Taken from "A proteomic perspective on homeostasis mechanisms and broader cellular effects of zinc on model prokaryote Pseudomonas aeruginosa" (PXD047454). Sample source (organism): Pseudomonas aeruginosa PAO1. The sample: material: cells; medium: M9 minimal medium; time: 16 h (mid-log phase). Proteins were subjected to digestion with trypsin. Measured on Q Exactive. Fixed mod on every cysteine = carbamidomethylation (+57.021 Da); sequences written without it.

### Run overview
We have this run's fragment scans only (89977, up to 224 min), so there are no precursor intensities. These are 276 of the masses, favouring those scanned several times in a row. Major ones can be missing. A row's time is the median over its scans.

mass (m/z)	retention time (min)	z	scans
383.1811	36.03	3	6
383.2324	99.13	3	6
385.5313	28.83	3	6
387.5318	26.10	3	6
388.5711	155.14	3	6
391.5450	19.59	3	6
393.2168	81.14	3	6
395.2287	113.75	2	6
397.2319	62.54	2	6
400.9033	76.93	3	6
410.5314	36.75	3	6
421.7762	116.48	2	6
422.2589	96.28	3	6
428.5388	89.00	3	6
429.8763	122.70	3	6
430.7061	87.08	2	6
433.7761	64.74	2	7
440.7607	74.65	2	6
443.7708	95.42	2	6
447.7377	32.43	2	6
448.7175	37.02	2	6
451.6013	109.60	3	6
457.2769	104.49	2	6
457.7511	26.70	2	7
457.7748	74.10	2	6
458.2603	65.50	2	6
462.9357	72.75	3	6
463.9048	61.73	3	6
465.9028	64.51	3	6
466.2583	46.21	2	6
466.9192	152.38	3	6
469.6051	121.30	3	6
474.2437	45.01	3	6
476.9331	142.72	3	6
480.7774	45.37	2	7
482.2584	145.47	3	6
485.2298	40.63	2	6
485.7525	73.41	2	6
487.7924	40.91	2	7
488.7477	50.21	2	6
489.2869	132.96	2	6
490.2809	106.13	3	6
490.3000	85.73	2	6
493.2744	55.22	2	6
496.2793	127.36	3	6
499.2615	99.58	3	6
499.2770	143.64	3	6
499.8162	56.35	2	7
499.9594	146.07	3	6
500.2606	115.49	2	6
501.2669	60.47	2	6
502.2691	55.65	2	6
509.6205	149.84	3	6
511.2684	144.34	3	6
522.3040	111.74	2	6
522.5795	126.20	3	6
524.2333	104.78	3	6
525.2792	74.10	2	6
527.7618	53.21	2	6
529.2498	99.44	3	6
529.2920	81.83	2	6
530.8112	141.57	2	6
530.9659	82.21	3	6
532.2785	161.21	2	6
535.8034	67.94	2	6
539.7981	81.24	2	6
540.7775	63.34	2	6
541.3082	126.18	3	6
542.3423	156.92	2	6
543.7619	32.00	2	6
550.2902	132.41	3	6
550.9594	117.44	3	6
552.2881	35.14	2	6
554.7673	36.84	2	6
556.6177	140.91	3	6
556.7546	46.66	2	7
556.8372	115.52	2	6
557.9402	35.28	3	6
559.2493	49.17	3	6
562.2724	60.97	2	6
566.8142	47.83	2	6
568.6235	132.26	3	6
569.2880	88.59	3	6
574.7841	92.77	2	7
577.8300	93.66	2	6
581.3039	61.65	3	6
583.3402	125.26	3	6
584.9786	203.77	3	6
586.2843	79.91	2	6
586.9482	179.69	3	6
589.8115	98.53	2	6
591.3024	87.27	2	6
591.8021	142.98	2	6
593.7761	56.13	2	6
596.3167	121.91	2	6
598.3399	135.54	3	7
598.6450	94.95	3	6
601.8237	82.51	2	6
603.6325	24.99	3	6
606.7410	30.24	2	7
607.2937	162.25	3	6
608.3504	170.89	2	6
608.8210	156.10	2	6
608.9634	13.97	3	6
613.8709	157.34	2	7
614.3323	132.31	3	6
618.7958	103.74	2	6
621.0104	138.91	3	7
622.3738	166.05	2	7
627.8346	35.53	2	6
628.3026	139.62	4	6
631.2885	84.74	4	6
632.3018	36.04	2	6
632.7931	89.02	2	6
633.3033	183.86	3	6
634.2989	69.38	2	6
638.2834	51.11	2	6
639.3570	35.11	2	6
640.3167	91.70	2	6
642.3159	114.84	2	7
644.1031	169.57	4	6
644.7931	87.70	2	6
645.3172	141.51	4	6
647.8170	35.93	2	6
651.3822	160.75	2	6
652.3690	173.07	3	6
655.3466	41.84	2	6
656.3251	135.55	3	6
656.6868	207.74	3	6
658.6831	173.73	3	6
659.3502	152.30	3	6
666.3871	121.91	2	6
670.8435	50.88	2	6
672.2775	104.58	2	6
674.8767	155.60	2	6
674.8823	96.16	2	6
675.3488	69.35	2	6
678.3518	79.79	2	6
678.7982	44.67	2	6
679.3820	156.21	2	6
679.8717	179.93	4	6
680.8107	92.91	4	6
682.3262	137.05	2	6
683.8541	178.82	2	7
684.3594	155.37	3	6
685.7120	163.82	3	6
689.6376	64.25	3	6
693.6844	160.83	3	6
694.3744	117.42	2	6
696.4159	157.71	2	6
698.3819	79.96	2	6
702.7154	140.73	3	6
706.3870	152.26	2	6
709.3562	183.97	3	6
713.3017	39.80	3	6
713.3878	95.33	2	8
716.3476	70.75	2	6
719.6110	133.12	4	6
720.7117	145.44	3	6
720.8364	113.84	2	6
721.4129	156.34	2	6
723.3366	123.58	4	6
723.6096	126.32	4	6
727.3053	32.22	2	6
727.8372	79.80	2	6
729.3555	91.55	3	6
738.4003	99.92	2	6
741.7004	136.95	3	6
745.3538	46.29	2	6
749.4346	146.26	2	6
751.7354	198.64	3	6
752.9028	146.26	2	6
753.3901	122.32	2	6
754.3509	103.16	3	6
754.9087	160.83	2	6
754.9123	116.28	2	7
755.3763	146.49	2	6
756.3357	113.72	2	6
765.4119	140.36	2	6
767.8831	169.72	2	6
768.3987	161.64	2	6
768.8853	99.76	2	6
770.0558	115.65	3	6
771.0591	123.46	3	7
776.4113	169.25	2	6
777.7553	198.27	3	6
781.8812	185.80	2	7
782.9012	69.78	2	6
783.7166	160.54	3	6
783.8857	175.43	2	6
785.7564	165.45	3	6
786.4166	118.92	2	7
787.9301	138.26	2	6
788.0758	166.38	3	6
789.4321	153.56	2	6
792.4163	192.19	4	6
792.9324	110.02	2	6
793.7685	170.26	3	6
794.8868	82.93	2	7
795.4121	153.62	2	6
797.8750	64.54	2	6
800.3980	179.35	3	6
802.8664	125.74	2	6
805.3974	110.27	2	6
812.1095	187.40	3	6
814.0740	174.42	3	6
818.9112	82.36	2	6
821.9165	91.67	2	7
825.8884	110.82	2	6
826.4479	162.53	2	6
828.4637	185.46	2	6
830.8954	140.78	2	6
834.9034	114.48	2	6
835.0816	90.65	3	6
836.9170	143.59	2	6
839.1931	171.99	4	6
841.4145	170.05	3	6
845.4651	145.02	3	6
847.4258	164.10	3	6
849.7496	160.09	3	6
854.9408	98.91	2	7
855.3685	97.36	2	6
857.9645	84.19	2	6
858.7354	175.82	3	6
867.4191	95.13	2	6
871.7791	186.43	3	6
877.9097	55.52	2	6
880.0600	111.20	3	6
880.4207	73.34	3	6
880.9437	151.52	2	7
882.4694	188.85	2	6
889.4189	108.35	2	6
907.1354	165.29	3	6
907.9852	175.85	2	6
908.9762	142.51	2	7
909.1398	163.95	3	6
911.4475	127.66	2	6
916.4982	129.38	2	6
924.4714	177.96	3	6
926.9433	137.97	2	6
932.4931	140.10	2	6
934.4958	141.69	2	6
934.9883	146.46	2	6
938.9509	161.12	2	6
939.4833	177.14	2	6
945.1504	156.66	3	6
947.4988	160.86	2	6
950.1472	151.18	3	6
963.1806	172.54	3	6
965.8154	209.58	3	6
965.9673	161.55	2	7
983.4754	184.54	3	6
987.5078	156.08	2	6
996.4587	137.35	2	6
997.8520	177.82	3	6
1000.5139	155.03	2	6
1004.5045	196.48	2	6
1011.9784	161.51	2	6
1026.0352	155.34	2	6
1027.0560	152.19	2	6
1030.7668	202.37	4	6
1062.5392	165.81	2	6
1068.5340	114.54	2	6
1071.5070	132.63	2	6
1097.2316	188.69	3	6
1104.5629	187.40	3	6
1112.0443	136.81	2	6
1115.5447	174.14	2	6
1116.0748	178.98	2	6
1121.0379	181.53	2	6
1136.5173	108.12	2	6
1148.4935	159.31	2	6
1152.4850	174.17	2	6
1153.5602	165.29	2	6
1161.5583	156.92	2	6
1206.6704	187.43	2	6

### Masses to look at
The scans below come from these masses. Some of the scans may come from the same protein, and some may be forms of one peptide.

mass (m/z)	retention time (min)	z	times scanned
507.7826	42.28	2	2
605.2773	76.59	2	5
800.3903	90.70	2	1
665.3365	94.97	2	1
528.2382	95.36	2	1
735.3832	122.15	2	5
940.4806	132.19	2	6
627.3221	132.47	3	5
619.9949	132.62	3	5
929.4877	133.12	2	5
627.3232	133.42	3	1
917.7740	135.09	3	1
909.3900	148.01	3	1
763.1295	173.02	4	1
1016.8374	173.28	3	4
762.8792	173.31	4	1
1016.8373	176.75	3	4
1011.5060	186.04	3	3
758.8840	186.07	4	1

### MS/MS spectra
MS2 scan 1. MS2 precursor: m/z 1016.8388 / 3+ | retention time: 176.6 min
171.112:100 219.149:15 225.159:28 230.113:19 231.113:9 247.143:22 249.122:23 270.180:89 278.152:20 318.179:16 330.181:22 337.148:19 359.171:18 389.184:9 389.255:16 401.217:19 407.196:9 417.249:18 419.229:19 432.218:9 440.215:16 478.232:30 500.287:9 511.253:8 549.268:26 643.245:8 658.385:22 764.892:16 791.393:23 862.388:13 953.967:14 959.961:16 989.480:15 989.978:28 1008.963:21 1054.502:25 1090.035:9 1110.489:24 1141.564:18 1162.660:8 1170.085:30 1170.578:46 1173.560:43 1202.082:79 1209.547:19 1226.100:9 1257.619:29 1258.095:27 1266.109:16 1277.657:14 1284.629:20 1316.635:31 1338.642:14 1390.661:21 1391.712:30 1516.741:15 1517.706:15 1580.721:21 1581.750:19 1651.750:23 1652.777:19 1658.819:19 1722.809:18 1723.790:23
Proposed peptide: VAVFTQGPAAEAALAAGADKVGM(+15.99)DELAAEMK
Est. probability: 0.99
Protein: Large ribosomal subunit protein uL1 (rplA, Q9HWC6)
Peak labels: 171.112 [b2] | 270.180 [b3] | 1202.082 [y25++] | 1170.578 [y25-CH4SO++ M+1] | 1173.560 [y24++] | 1316.635 [y27++] | 478.232 [y4] | 1170.085 [y25-CH4SO++] | 989.978 [y20++ M+1] | 549.268 [y5] | 1054.502 [b11-NH3] | 1110.489 [y10] | 1651.750 [y16] | 249.122 [internal FT] | 791.393 [y7] | 247.143 [internal VF] | 1580.721 [y15] | 278.152 [y2] | 1284.629 [y27-CH4SO++] | 1209.547 [y11] | 230.113 [internal TQ] | 419.229 [internal AVFT] | 1141.564 [y24-CH4SO++] | 417.249 [b4] | 1722.809 [y17] | 389.255 [a4] | 440.215 [internal PAAEA] | 318.179 [internal AVF] | 1266.109 [y26++] | 989.480 [y20++] | 219.149 [internal VF-CO] | 953.967 [y19++] | 407.196 [y3] | 231.113 [internal FT-H2O] | 389.184 [y3-H2O] | 500.287 [b5-H2O] | 511.253 [internal PAAEAA]

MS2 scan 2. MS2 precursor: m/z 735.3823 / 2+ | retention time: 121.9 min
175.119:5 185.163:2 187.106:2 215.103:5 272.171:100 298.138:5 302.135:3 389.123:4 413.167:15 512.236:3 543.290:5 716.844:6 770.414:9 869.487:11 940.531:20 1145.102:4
Proposed peptide: ESVDVAVNLGVDPR
Est. probability: 0.90
Protein: Large ribosomal subunit protein uL1 (rplA, Q9HWC6)
Peak labels: 272.171 [y2] | 940.531 [y9] | 413.167 [b4-H2O] | 869.487 [y8] | 770.414 [y7] | 215.103 [internal VD] | 298.138 [b3-H2O] | 175.119 [y1] | 543.290 [y5] | 512.236 [b5-H2O] | 302.135 [internal SVD] | 187.106 [internal SV]

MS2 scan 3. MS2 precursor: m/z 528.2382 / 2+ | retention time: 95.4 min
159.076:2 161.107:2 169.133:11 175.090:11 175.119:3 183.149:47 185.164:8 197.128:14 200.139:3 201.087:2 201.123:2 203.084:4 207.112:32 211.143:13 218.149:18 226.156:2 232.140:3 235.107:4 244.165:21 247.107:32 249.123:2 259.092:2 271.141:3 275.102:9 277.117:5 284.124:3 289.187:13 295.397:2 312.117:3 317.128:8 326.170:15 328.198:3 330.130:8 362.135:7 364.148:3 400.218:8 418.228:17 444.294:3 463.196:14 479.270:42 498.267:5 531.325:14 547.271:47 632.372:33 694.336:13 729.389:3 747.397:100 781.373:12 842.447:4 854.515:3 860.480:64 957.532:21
Proposed peptide: (-17.03)-QYSFEEAAK
Est. probability: 0.99
Protein: Large ribosomal subunit protein uL1 (rplA, Q9HWC6)
Peak labels: 547.271 [y5] | 247.107 [a2] | 218.149 [y2] | 418.228 [y4] | 694.336 [y6] | 289.187 [y3] | 781.373 [y7] | 275.102 [b2] | 400.218 [y4-H2O] | 330.130 [internal EEA] | 362.135 [b3] | 200.139 [y2-H2O] | 312.117 [internal EEA-H2O] | 364.148 [internal SFE] | 201.123 [y2-NH3]
Probably mixed in: VPIDTSVLGR/2 at m/z 528.81, with 175.119 [y1] | 197.128 [b2] | 232.140 [y2] | 444.294 [y4] | 531.325 [y5] | 632.372 [y6] | 747.397 [y7] | 860.480 [y8] | 957.532 [y9]

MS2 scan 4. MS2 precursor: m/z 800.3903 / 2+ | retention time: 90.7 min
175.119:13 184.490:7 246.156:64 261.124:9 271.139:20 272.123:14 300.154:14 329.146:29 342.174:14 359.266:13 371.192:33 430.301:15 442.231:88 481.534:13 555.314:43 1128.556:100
Proposed peptide: AAQAEPDEDVLVDAR with an M+1 precursor
Est. probability: 0.90
Protein: FecR protein domain-containing protein (PA4035, Q9HWZ2)
Peak labels: 1128.556 [y10] | 246.156 [y2] | 329.146 [internal QAE] | 271.139 [b3] | 342.174 [b4] | 175.119 [y1]

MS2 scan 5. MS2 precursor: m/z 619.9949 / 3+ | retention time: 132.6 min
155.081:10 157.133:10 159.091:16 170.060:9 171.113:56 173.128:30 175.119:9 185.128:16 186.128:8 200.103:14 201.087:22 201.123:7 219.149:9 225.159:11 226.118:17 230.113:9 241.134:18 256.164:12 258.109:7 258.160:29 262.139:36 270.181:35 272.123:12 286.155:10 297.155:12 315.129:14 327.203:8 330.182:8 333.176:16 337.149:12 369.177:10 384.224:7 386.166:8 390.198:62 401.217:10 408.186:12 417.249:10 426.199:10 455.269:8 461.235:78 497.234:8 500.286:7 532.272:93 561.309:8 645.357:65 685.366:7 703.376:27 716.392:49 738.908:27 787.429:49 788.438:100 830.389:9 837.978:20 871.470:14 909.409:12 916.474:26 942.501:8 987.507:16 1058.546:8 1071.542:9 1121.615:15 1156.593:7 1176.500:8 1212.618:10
Compared with scan 1, this peptide measures about 1190.53 Da lighter. Shared peaks include that scan's b2, b3 and b4. Shifted by that mass: that scan's y15 to 390.198 (y4 here), y17 to 532.272 (y6 here).
Proposed peptide: VAVFTQGPAAEAALAAGADK
Est. probability: 0.99
Protein: Large ribosomal subunit protein uL1 (rplA, Q9HWC6)
Peak labels: 532.272 [y6] | 461.235 [y5] | 645.357 [y7] | 390.198 [y4] | 171.113 [b2] | 787.429 [y9] | 716.392 [y8] | 262.139 [y2] | 270.181 [b3] | 703.376 [b7] | 916.474 [y10] | 201.087 [internal AE] | 226.118 [internal GPA] | 333.176 [y3] | 987.507 [y11] | 185.128 [internal AL] | 200.103 [internal AAG] | 871.470 [b9] | 315.129 [internal AGAD] | 297.155 [internal GPAA] | 272.123 [internal AAE] | 256.164 [internal AAL] | 369.177 [internal PAAE] | 157.133 [internal AL-CO] | 1212.618 [y14] | 417.249 [b4] | 155.081 [internal GP] | 1071.542 [b11] | 230.113 [internal TQ] | 1058.546 [y12] | 327.203 [internal AALA] | 942.501 [b10] | 500.286 [b5-H2O] | 685.366 [b7-H2O]

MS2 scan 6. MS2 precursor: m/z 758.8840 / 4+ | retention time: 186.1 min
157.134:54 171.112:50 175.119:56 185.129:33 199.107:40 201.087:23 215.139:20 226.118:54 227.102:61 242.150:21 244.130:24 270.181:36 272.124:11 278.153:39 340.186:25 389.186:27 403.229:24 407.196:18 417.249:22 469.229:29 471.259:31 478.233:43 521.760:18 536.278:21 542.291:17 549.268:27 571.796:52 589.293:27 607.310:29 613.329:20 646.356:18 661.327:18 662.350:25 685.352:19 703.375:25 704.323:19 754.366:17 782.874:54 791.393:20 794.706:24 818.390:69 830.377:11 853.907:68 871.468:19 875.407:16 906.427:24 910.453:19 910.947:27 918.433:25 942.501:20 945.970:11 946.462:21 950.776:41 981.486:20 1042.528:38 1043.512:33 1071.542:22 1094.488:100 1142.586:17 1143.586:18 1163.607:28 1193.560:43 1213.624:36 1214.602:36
Relative to scan 1, the neutral mass is about 15.99 Da lighter. Recurring here: scan 1's b2, b3, b4, y2, y3, y4, y5 and y7. Moved by the same mass, divided by the ion's charge: that scan's y10 to 1094.488, y11 to 1193.560, y19++ to 945.970, y20++ to 981.486.
Proposed peptide: VAVFTQGPAAEAALAAGADKVGMDELAAEMK
Est. probability: 0.99
Protein: Large ribosomal subunit protein uL1 (rplA, Q9HWC6)
Peak labels: 1094.488 [y10] | 818.390 [y16++] | 853.907 [y17++] | 157.134 [internal AL-CO] | 782.874 [y15++] | 226.118 [internal GPA] | 171.112 [b2] | 478.233 [y4] | 1193.560 [y11] | 278.153 [y2] | 270.181 [b3] | 1213.624 [b13] | 185.129 [internal AL] | 607.310 [y18+++] | 910.947 [y18++ M+1] | 549.268 [y5] | 389.186 [y3-H2O] | 662.350 [y6] | 703.375 [b7] | 244.130 [internal DK] | 906.427 [y8] | 201.087 [internal AE] | 1071.542 [b11] | 417.249 [b4] | 981.486 [y20++] | 791.393 [y7] | 942.501 [b10] | 871.468 [b9] | 910.453 [y18++] | 1143.586 [b12 M+1] | 407.196 [y3] | 661.327 [y12++] | 646.356 [b6] | 754.366 [y14++] | 1142.586 [b12] | 272.124 [internal AAE] | 945.970 [y19++]

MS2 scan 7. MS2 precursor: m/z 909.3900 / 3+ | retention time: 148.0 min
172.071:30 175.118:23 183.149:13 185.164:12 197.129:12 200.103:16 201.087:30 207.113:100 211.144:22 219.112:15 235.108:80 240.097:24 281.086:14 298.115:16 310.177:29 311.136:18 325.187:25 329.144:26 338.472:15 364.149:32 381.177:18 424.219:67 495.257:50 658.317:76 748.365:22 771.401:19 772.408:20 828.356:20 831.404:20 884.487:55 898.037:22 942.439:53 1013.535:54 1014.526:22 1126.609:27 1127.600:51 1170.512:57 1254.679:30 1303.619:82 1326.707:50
Proposed peptide: unidentified
Part of the spectrum fits: YAEQAQLELIYANYK/2 at m/z 908.96, with 235.108 [b2] | 310.177 [y2] | 364.149 [b3] | 424.219 [y3] | 495.257 [y4] | 658.317 [y5] | 771.401 [y6] | 884.487 [y7] | 1013.535 [y8] | 1126.609 [y9] | 1254.679 [y10]

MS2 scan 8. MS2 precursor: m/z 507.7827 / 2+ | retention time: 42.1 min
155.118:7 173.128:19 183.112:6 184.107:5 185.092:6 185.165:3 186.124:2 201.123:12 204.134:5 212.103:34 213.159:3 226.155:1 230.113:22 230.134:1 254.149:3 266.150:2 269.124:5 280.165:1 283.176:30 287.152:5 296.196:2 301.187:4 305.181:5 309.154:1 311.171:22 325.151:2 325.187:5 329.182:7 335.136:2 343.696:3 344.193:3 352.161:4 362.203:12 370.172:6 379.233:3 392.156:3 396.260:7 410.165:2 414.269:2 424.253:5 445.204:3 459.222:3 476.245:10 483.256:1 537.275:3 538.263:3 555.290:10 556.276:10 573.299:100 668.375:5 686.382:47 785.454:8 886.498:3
Proposed peptide: GATVLPNGTGK
Est. probability: 0.99
Protein: Large ribosomal subunit protein uL1 (rplA, Q9HWC6)
Peak labels: 573.299 [y6] | 686.382 [y7] | 212.103 [b3-H2O] | 230.113 [b3] | 311.171 [b4-H2O] | 173.128 [internal TV-CO] | 362.203 [y4] | 201.123 [internal TV] | 476.245 [y5] | 556.276 [y6-NH3] | 555.290 [y6-H2O] | 785.454 [y8] | 329.182 [b4] | 183.112 [internal TV-H2O] | 370.172 [internal PNGT] | 269.124 [internal PNG] | 305.181 [y3] | 424.253 [b5-H2O] | 668.375 [y7-H2O] | 287.152 [y6++] | 204.134 [y2] | 325.187 [internal LPN] | 301.187 [a4] | 213.159 [internal VL] | 185.165 [internal VL-CO] | 344.193 [y4-H2O] | 343.696 [y7++] | 459.222 [y5-NH3] | 886.498 [y9] | 186.124 [y2-H2O]

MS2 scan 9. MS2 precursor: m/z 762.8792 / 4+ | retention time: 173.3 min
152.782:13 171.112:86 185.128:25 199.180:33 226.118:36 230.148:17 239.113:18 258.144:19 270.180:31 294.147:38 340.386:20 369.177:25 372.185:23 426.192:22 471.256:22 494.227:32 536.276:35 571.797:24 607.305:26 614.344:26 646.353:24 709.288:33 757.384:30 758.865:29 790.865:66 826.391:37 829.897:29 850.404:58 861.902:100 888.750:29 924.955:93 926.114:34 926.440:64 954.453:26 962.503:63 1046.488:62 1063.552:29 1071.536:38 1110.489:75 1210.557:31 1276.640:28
Relative to scan 6, the neutral mass is about 15.98 Da heavier. The peaks in common include scan 6's b2, b3, b6 and b11. Moved by the same mass, divided by the ion's charge: that scan's y15++ to 790.865, y16++ to 826.391, y17++ to 861.902.
Proposed peptide: VAVFTQGPAAEAALAAGADKVGMDELAAEM(+15.99)K
Est. probability: 0.90
Protein: Large ribosomal subunit protein uL1 (rplA, Q9HWC6)
Peak labels: 861.902 [y17++] | 171.112 [b2] | 790.865 [y15++] | 294.147 [y2] | 1071.536 [b11] | 826.391 [y16++] | 226.118 [internal GPA] | 494.227 [y4] | 270.180 [b3] | 758.865 [y15-CH4SO++] | 369.177 [internal PAAE] | 646.353 [b6] | 372.185 [internal GADK] | 230.148 [y2-CH4SO]

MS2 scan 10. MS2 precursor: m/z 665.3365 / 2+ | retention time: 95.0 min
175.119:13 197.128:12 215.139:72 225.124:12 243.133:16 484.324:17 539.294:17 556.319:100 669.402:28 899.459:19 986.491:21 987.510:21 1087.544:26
Proposed peptide: ELTSDDLPLNGR
Est. probability: 0.99
Protein: FecR protein domain-containing protein (PA4035, Q9HWZ2)
Peak labels: 556.319 [y5] | 215.139 [a2] | 669.402 [y6] | 1087.544 [y10] | 986.491 [y9] | 899.459 [y8] | 539.294 [y5-NH3] | 243.133 [b2] | 175.119 [y1] | 225.124 [b2-H2O]

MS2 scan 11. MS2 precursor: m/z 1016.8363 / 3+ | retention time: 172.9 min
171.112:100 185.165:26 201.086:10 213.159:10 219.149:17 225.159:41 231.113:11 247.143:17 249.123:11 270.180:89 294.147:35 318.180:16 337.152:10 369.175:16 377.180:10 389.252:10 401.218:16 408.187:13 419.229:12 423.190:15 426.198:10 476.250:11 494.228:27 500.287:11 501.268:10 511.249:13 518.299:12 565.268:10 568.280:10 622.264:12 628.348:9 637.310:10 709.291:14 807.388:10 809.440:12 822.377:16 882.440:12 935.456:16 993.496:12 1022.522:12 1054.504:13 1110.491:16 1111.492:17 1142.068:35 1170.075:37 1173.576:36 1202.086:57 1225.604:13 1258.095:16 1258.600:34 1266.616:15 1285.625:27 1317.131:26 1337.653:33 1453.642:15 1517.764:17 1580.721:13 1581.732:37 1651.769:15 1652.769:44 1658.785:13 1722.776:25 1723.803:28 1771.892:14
Same neutral mass as scan 9, at another charge and at about the same time. Recurring here: that scan's b2, b3, y2 and y4.
Proposed peptide: VAVFTQGPAAEAALAAGADKVGMDELAAEM(+15.99)K
Est. probability: 0.99
Protein: Large ribosomal subunit protein uL1 (rplA, Q9HWC6)
Peak labels: 171.112 [b2] | 270.180 [b3] | 1202.086 [y25++] | 1170.075 [y25-CH4SO++] | 1173.576 [y24++] | 294.147 [y2] | 1337.653 [y12] | 494.228 [y4] | 1722.776 [y17] | 1111.492 [y10 M+1] | 369.175 [internal PAAE] | 1110.491 [y10] | 318.180 [internal AVF] | 1651.769 [y16] | 423.190 [y3] | 1771.892 [y18-CH4SO] | 1054.504 [b11-NH3] | 1580.721 [y15] | 511.249 [internal PAAEAA] | 419.229 [internal AVFT] | 518.299 [b5] | 476.250 [internal VFTQ] | 500.287 [b5-H2O] | 565.268 [y5] | 807.388 [y7] | 501.268 [y5-CH4SO] | 377.180 [internal FTQ] | 628.348 [b6-H2O]

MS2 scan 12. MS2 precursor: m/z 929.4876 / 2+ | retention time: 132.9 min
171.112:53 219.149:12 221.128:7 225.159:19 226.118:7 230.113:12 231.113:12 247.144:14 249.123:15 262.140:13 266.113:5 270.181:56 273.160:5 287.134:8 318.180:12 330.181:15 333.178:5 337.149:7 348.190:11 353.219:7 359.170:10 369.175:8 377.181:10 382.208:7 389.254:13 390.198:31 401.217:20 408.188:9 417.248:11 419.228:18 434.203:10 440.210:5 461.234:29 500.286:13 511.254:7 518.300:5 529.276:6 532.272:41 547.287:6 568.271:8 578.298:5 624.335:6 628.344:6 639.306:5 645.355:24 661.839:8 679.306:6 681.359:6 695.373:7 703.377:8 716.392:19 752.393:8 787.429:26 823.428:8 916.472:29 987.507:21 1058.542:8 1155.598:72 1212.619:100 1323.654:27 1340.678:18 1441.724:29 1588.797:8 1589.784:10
The same neutral mass as scan 5, at another charge and at about the same time. Recurring here: scan 5's y6, y7, y8, y9, y10, y11, y12 and y14.
Proposed peptide: VAVFTQGPAAEAALAAGADK
Est. probability: 0.99
Protein: Large ribosomal subunit protein uL1 (rplA, Q9HWC6)
Peak labels: 1212.619 [y14] | 1155.598 [y13] | 270.181 [b3] | 171.112 [b2] | 532.272 [y6] | 390.198 [y4] | 916.472 [y10] | 1441.724 [y16] | 461.234 [y5] | 1323.654 [y15-NH3] | 787.429 [y9] | 645.355 [y7] | 987.507 [y11] | 716.392 [y8] | 1340.678 [y15] | 419.228 [internal AVFT] | 330.181 [internal VFT-H2O] | 249.123 [internal FT] | 247.144 [internal VF] | 262.140 [y2] | 500.286 [b5-H2O] | 389.254 [a4] | 219.149 [internal VF-CO] | 230.113 [internal TQ] | 318.180 [internal AVF] | 231.113 [internal FT-H2O] | 348.190 [internal VFT] | 417.248 [b4] | 377.181 [internal FTQ] | 434.203 [internal FTQG] | 359.170 [internal FTQ-H2O] | 703.377 [b7] | 1588.797 [y17] | 287.134 [internal TQG] | 369.175 [internal PAAE] | 1058.542 [y12] | 661.839 [y15-H2O++] | 511.254 [internal PAAEAA] | 221.128 [internal FT-CO] | 226.118 [internal GPA] | 628.344 [b6-H2O] | 440.210 [internal PAAEA] | 518.300 [b5] | 333.178 [y3] | 578.298 [y13++]

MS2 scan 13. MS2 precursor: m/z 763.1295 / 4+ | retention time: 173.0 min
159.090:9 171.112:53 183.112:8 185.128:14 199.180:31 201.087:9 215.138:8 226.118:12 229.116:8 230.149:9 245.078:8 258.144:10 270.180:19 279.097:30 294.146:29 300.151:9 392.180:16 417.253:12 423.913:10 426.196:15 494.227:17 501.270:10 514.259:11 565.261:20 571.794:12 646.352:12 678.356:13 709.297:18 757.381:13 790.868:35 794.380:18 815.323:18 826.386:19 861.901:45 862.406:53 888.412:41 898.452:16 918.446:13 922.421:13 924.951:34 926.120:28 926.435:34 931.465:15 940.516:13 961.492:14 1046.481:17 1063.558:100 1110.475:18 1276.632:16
Proposed peptide: VAVFTQGPAAEAALAAGADKVGMDELAAEM(+15.99)K with an M+1 precursor
Est. probability: 0.90
Protein: Large ribosomal subunit protein uL1 (rplA, Q9HWC6)
Peak labels: 171.112 [b2] | 862.406 [y17++ M+1] | 861.901 [y17++] | 790.868 [y15++] | 294.146 [y2] | 565.261 [y5] | 270.180 [b3] | 826.386 [y16++] | 1110.475 [y10] | 794.380 [y16-CH4SO++] | 494.227 [y4] | 1046.481 [y10-CH4SO] | 961.492 [b21-NH3++] | 918.446 [y18++] | 922.421 [y8] | 678.356 [y6] | 226.118 [internal GPA] | 417.253 [b4] | 646.352 [b6] | 230.149 [y2-CH4SO]

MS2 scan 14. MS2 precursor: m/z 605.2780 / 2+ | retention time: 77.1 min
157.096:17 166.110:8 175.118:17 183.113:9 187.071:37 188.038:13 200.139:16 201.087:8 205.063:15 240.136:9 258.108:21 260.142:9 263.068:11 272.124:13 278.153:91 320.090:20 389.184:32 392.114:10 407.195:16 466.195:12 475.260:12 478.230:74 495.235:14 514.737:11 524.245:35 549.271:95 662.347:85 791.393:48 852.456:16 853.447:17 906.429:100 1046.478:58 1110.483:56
Compared with scan 1, this peptide measures about 1838.95 Da lighter. The peaks in common include that scan's y2, y3, y4, y5, y7 and y10.
Proposed peptide: VGM(+15.99)DELAAEMK
Est. probability: 0.99
Protein: Large ribosomal subunit protein uL1 (rplA, Q9HWC6)
Peak labels: 906.429 [y8] | 549.271 [y5] | 278.153 [y2] | 662.347 [y6] | 478.230 [y4] | 1046.478 [y10-CH4SO] | 1110.483 [y10] | 791.393 [y7] | 389.184 [y3-H2O] | 320.090 [internal GM(+15.99)D] | 157.096 [b2] | 407.195 [y3] | 205.063 [internal GM(+15.99)] | 272.124 [internal AAE] | 263.068 [internal M(+15.99)D] | 392.114 [internal M(+15.99)DE] | 240.136 [b3-CH4SO] | 260.142 [y2-H2O] | 201.087 [internal AE]

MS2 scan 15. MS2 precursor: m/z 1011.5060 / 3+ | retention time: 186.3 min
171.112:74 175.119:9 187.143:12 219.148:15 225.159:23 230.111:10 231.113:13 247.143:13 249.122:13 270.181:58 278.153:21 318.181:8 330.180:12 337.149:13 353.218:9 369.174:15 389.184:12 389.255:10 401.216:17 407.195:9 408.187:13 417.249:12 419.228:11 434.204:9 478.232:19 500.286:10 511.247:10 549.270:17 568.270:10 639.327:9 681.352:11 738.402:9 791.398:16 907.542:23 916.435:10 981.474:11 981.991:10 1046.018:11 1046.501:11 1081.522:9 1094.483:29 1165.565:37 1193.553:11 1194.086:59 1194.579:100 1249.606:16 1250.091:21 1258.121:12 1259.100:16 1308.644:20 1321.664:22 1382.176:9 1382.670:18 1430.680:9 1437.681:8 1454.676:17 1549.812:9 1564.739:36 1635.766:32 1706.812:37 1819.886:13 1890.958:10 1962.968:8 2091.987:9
Same neutral mass as scan 6, in a different charge state and at about the same time. Recurring here: scan 6's y2, y3, y4, y5, y7, y10, y11 and y20++.
Proposed peptide: VAVFTQGPAAEAALAAGADKVGMDELAAEMK
Est. probability: 0.99
Protein: Large ribosomal subunit protein uL1 (rplA, Q9HWC6)
Peak labels: 1194.579 [y25++ M+1] | 171.112 [b2] | 1194.086 [y25++] | 270.181 [b3] | 1165.565 [y24++] | 1706.812 [y17] | 1564.739 [y15] | 1635.766 [y16] | 1094.483 [y10] | 1321.664 [y12] | 278.153 [y2] | 1308.644 [y27++] | 478.232 [y4] | 1382.670 [y28++ M+1] | 549.270 [y5] | 791.398 [y7] | 1249.606 [y26-NH3++] | 219.148 [internal VF-CO] | 369.174 [internal PAAE] | 1819.886 [y18] | 247.143 [internal VF] | 249.122 [internal FT] | 231.113 [internal FT-H2O] | 1258.121 [y26++] | 389.184 [y3-H2O] | 417.249 [b4] | 1046.018 [y21++] | 981.474 [y20++] | 1193.553 [y11] | 419.228 [internal AVFT] | 389.255 [a4] | 511.247 [internal PAAEAA] | 500.286 [b5-H2O] | 230.111 [internal TQ] | 1890.958 [y19] | 407.195 [y3] | 1382.176 [y28++] | 1081.522 [y22++] | 434.204 [internal FTQG] | 318.181 [internal AVF]

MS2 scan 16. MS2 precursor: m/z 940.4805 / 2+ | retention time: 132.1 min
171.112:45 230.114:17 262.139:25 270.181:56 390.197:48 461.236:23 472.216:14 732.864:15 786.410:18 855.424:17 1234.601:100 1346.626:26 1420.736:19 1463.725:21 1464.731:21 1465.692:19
Proposed peptide: VAVFTQGPAAEAALAAGADK + a sodium ion in place of a proton (+21.982 Da) (site open)
Est. probability: 0.40
Other contenders: none of these - 0.60
Protein: Large ribosomal subunit protein uL1 (rplA, Q9HWC6), if the peptide is right
Peak labels: 1234.601 [y14] | 270.181 [b3] | 390.197 [y4] | 171.112 [b2] | 262.139 [y2] | 461.236 [y5] | 230.114 [internal TQ] | 855.424 [y18++]

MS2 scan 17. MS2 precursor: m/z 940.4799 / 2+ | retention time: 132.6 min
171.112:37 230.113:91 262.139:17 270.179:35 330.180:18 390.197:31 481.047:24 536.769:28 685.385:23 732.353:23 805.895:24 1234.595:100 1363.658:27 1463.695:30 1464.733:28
Proposed peptide: VAVFTQGPAAEAALAAGADK with a sodium ion in place of a proton (+21.982 Da); the site is not settled
Est. probability: 0.40
Other contenders: none of these - 0.60
Protein: Large ribosomal subunit protein uL1 (rplA, Q9HWC6), if the peptide is right
Peak labels: 1234.595 [y14] | 230.113 [internal TQ] | 171.112 [b2] | 270.179 [b3] | 390.197 [y4] | 1463.695 [y16] | 805.895 [y17++] | 732.353 [y16++] | 262.139 [y2]

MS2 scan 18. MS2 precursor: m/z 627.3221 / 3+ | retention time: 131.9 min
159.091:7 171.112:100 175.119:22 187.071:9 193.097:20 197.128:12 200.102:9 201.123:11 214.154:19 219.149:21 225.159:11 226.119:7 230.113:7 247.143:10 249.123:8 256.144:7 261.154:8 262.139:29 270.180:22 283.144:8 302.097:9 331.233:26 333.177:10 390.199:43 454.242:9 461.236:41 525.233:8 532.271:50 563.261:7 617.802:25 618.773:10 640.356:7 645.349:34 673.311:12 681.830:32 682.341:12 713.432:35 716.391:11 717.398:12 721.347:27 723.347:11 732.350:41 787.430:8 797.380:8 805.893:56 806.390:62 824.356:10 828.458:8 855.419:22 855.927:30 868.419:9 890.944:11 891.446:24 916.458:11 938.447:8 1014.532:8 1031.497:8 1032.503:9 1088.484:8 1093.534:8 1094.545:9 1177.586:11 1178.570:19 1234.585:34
Compared with scan 5, the neutral mass is about 21.98 Da heavier. Recurring here: that scan's y2, y3, y4, y5, y6, y7, y8 and y9. Moved by the same mass: scan 5's b11 to 1093.534, y10 to 938.447, y14 to 1234.585.
Proposed peptide: VAVFTQGPAAEAALAAGADK with a sodium ion in place of a proton (+21.982 Da); the site is not settled
Est. probability: 0.90
Protein: Large ribosomal subunit protein uL1 (rplA, Q9HWC6)
Peak labels: 171.112 [b2] | 806.390 [y17++ M+1] | 805.893 [y17++] | 532.271 [y6] | 390.199 [y4] | 461.236 [y5] | 732.350 [y16++] | 1234.585 [y14] | 645.349 [y7] | 681.830 [y15++] | 855.927 [y18++ M+1] | 262.139 [y2] | 617.802 [y14++] | 855.419 [y18++] | 270.180 [b3] | 219.149 [internal VF-CO] | 673.311 [y15-NH3++] | 716.391 [y8] | 1177.586 [y13] | 890.944 [y19++] | 723.347 [y16-H2O++] | 333.177 [y3] | 247.143 [internal VF] | 200.102 [internal AAG] | 187.071 [internal AD] | 1094.545 [b11 M+1] | 1093.534 [b11] | 249.123 [internal FT] | 787.430 [y9] | 797.380 [y17-NH3++] | 938.447 [y10] | 226.119 [internal GPA] | 230.113 [internal TQ]

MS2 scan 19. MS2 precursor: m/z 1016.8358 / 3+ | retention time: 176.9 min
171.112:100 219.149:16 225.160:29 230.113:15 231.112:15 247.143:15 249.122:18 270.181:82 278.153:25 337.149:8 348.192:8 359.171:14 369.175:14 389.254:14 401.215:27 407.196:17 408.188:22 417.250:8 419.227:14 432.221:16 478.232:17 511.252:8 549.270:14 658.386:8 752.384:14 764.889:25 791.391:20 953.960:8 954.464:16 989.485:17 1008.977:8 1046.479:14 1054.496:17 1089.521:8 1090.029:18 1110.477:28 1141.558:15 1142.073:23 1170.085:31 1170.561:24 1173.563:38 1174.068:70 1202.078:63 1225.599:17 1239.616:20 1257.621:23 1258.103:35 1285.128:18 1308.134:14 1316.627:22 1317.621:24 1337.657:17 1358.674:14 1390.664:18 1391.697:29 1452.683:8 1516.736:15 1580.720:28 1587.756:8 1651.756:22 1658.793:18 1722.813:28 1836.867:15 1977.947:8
The same precursor as scan 11, but 4 min later. A modification may sit on another residue here, which would move the fragments between the two sites. Recurring here: scan 11's b3, y10, y12, y15, y16, y17, y24++ and y25++.
Proposed peptide: VAVFTQGPAAEAALAAGADKVGM(+15.99)DELAAEMK
Est. probability: 0.99
Protein: Large ribosomal subunit protein uL1 (rplA, Q9HWC6)
Peak labels: 171.112 [b2] | 270.181 [b3] | 1174.068 [y24++ M+1] | 1202.078 [y25++] | 1173.563 [y24++] | 1170.085 [y25-CH4SO++] | 1110.477 [y10] | 1722.813 [y17] | 1580.720 [y15] | 278.153 [y2] | 1651.756 [y16] | 1316.627 [y27++] | 791.391 [y7] | 1658.793 [y17-CH4SO] | 249.122 [internal FT] | 1090.029 [y22++ M+1] | 989.485 [y20++] | 1337.657 [y12] | 407.196 [y3] | 478.232 [y4] | 954.464 [y19++ M+1] | 219.149 [internal VF-CO] | 231.112 [internal FT-H2O] | 1516.736 [y15-CH4SO] | 230.113 [internal TQ] | 247.143 [internal VF] | 1046.479 [y10-CH4SO] | 369.175 [internal PAAE] | 389.254 [a4] | 549.270 [y5] | 1308.134 [y27-NH3++] | 419.227 [internal AVFT] | 511.252 [internal PAAEAA] | 1977.947 [y20] | 1089.521 [y22++] | 417.250 [b4] | 348.192 [internal VFT] | 1452.683 [y13] | 1587.756 [y16-CH4SO] | 953.960 [y19++]

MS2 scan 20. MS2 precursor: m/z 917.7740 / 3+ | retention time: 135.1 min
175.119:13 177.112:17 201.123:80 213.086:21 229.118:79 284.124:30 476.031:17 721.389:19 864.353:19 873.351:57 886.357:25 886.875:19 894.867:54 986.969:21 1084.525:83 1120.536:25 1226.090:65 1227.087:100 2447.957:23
Proposed peptide: none found

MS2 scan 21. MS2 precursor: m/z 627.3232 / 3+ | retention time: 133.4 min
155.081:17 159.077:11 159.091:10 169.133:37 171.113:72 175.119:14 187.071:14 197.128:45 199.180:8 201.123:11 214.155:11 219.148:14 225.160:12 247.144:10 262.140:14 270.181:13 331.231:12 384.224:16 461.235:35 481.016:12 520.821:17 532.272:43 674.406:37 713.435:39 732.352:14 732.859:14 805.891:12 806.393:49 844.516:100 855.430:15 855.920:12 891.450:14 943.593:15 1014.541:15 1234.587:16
Proposed peptide: VAVFTQGPAAEAALAAGADK plus a sodium ion in place of a proton (+21.982 Da), site not determined
Est. probability: 0.40
Other contenders: none of these - 0.60
Protein: Large ribosomal subunit protein uL1 (rplA, Q9HWC6), if the peptide is right
Peak labels: 171.113 [b2] | 532.272 [y6] | 461.235 [y5] | 855.430 [y18++] | 732.859 [y16++ M+1] | 262.140 [y2] | 732.352 [y16++] | 270.181 [b3] | 805.891 [y17++]

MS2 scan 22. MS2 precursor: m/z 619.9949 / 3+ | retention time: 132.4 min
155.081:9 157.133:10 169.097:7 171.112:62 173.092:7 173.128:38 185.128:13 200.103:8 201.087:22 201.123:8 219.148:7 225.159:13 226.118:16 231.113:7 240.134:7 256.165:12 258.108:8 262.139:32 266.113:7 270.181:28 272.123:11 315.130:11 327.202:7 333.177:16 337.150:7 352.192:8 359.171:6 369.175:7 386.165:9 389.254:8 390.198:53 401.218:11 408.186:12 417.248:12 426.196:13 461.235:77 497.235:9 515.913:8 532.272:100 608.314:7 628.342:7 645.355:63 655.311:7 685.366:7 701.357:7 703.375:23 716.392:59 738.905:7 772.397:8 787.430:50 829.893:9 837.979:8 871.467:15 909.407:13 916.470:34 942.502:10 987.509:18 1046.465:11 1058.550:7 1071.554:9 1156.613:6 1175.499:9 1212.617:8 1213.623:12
Same precursor as scan 5 and at about the same time. Recurring here: scan 5's y6, y7, y8, y9, y10, y11, y12 and y14.
Proposed peptide: VAVFTQGPAAEAALAAGADK
Est. probability: 0.99
Protein: Large ribosomal subunit protein uL1 (rplA, Q9HWC6)
Peak labels: 532.272 [y6] | 461.235 [y5] | 645.355 [y7] | 171.112 [b2] | 716.392 [y8] | 390.198 [y4] | 787.430 [y9] | 916.470 [y10] | 262.139 [y2] | 270.181 [b3] | 703.375 [b7] | 201.087 [internal AE] | 987.509 [y11] | 226.118 [internal GPA] | 333.177 [y3] | 871.467 [b9] | 185.128 [internal AL] | 256.165 [internal AAL] | 1213.623 [b13] | 417.248 [b4] | 272.123 [internal AAE] | 315.130 [internal AGAD] | 942.502 [b10] | 157.133 [internal AL-CO] | 1071.554 [b11] | 155.081 [internal GP] | 200.103 [internal AAG] | 389.254 [a4] | 1212.617 [y14] | 685.366 [b7-H2O] | 173.092 [internal AE-CO] | 169.097 [internal PA] | 628.342 [b6-H2O] | 1058.550 [y12] | 369.175 [internal PAAE] | 327.202 [internal AALA] | 240.134 [internal PAA]

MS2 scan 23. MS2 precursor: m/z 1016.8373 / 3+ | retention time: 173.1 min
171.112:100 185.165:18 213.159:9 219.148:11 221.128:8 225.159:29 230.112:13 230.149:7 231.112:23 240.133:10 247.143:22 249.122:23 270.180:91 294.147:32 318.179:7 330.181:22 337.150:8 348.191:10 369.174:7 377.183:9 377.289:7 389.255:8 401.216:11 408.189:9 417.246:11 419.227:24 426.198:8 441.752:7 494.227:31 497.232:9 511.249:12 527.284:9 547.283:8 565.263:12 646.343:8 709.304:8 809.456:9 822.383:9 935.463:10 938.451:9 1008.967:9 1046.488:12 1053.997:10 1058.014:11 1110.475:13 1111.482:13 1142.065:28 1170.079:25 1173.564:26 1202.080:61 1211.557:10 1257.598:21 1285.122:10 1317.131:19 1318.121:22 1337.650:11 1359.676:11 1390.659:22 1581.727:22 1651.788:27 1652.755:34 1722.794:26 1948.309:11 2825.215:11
The same neutral mass as scan 9, at another charge and at about the same time. Recurring here: that scan's b2, b3, y2 and y4.
Proposed peptide: VAVFTQGPAAEAALAAGADKVGMDELAAEM(+15.99)K
Est. probability: 0.90
Protein: Large ribosomal subunit protein uL1 (rplA, Q9HWC6)
Peak labels: 171.112 [b2] | 270.180 [b3] | 1202.080 [y25++] | 294.147 [y2] | 494.227 [y4] | 1173.564 [y24++] | 1722.794 [y17] | 1170.079 [y25-CH4SO++] | 419.227 [internal AVFT] | 249.122 [internal FT] | 231.112 [internal FT-H2O] | 330.181 [internal VFT-H2O] | 247.143 [internal VF] | 1257.598 [y26-NH3++] | 1111.482 [y10 M+1] | 230.112 [internal TQ] | 1110.475 [y10] | 511.249 [internal PAAEAA] | 565.263 [y5] | 417.246 [b4] | 219.148 [internal VF-CO] | 1337.650 [y12] | 240.133 [internal PAA] | 348.191 [internal VFT] | 1053.997 [y21++] | 377.183 [internal FTQ] | 221.128 [internal FT-CO] | 389.255 [a4] | 318.179 [internal AVF] | 369.174 [internal PAAE] | 230.149 [y2-CH4SO]

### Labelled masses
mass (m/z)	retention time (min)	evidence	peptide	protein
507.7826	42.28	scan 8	GATVLPNGTGK	rplA
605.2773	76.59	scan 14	VGM(+15.99)DELAAEMK	rplA
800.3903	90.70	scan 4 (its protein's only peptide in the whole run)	AAQAEPDEDVLVDAR with an M+1 precursor	FecR protein domain-containing protein (Q9HWZ2) (rests on one peptide)
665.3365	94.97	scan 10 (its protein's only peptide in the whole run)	ELTSDDLPLNGR	FecR protein domain-containing protein (Q9HWZ2) (rests on one peptide)
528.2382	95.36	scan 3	(-17.03)-QYSFEEAAK	rplA
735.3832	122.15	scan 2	ESVDVAVNLGVDPR	rplA
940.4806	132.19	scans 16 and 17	VAVFTQGPAAEAALAAGADK with a sodium ion in place of a proton (+21.982 Da); the site is not settled (only a guess)	rplA, if the peptide is right
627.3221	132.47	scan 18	VAVFTQGPAAEAALAAGADK, carrying a sodium ion in place of a proton (+21.982 Da) at an undetermined site	rplA
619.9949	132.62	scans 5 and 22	VAVFTQGPAAEAALAAGADK	rplA
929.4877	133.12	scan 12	VAVFTQGPAAEAALAAGADK	rplA
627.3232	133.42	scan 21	VAVFTQGPAAEAALAAGADK with a sodium ion in place of a proton (+21.982 Da) (unlocalised) (only a guess)	rplA, if the peptide is right
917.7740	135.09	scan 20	not assigned	-
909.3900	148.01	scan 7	not assigned	-
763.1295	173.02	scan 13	VAVFTQGPAAEAALAAGADKVGMDELAAEM(+15.99)K with an M+1 precursor	rplA
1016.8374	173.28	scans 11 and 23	VAVFTQGPAAEAALAAGADKVGMDELAAEM(+15.99)K	rplA
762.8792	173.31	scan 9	VAVFTQGPAAEAALAAGADKVGMDELAAEM(+15.99)K	rplA
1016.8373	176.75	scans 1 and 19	VAVFTQGPAAEAALAAGADKVGM(+15.99)DELAAEMK	rplA
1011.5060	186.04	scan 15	VAVFTQGPAAEAALAAGADKVGMDELAAEMK	rplA
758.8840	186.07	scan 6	VAVFTQGPAAEAALAAGADKVGMDELAAEMK	rplA

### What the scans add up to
- Scans 1, 2, 3, 5, 6, 8, 9, 11, 12, 13, 14, 15, 18, 19, 22 and 23: 6 peptides of Large ribosomal subunit protein uL1 (rplA, Q9HWC6). These scans cover residues 20-28, 40-53, 61-71 and 75-105 of its 231 residues. Scans 16, 17 and 21 may belong here too.
- Scans 4 and 10: 2 peptides of FecR protein domain-containing protein (PA4035, Q9HWZ2). These scans cover residues 189-200 and 206-220 of its 333 residues.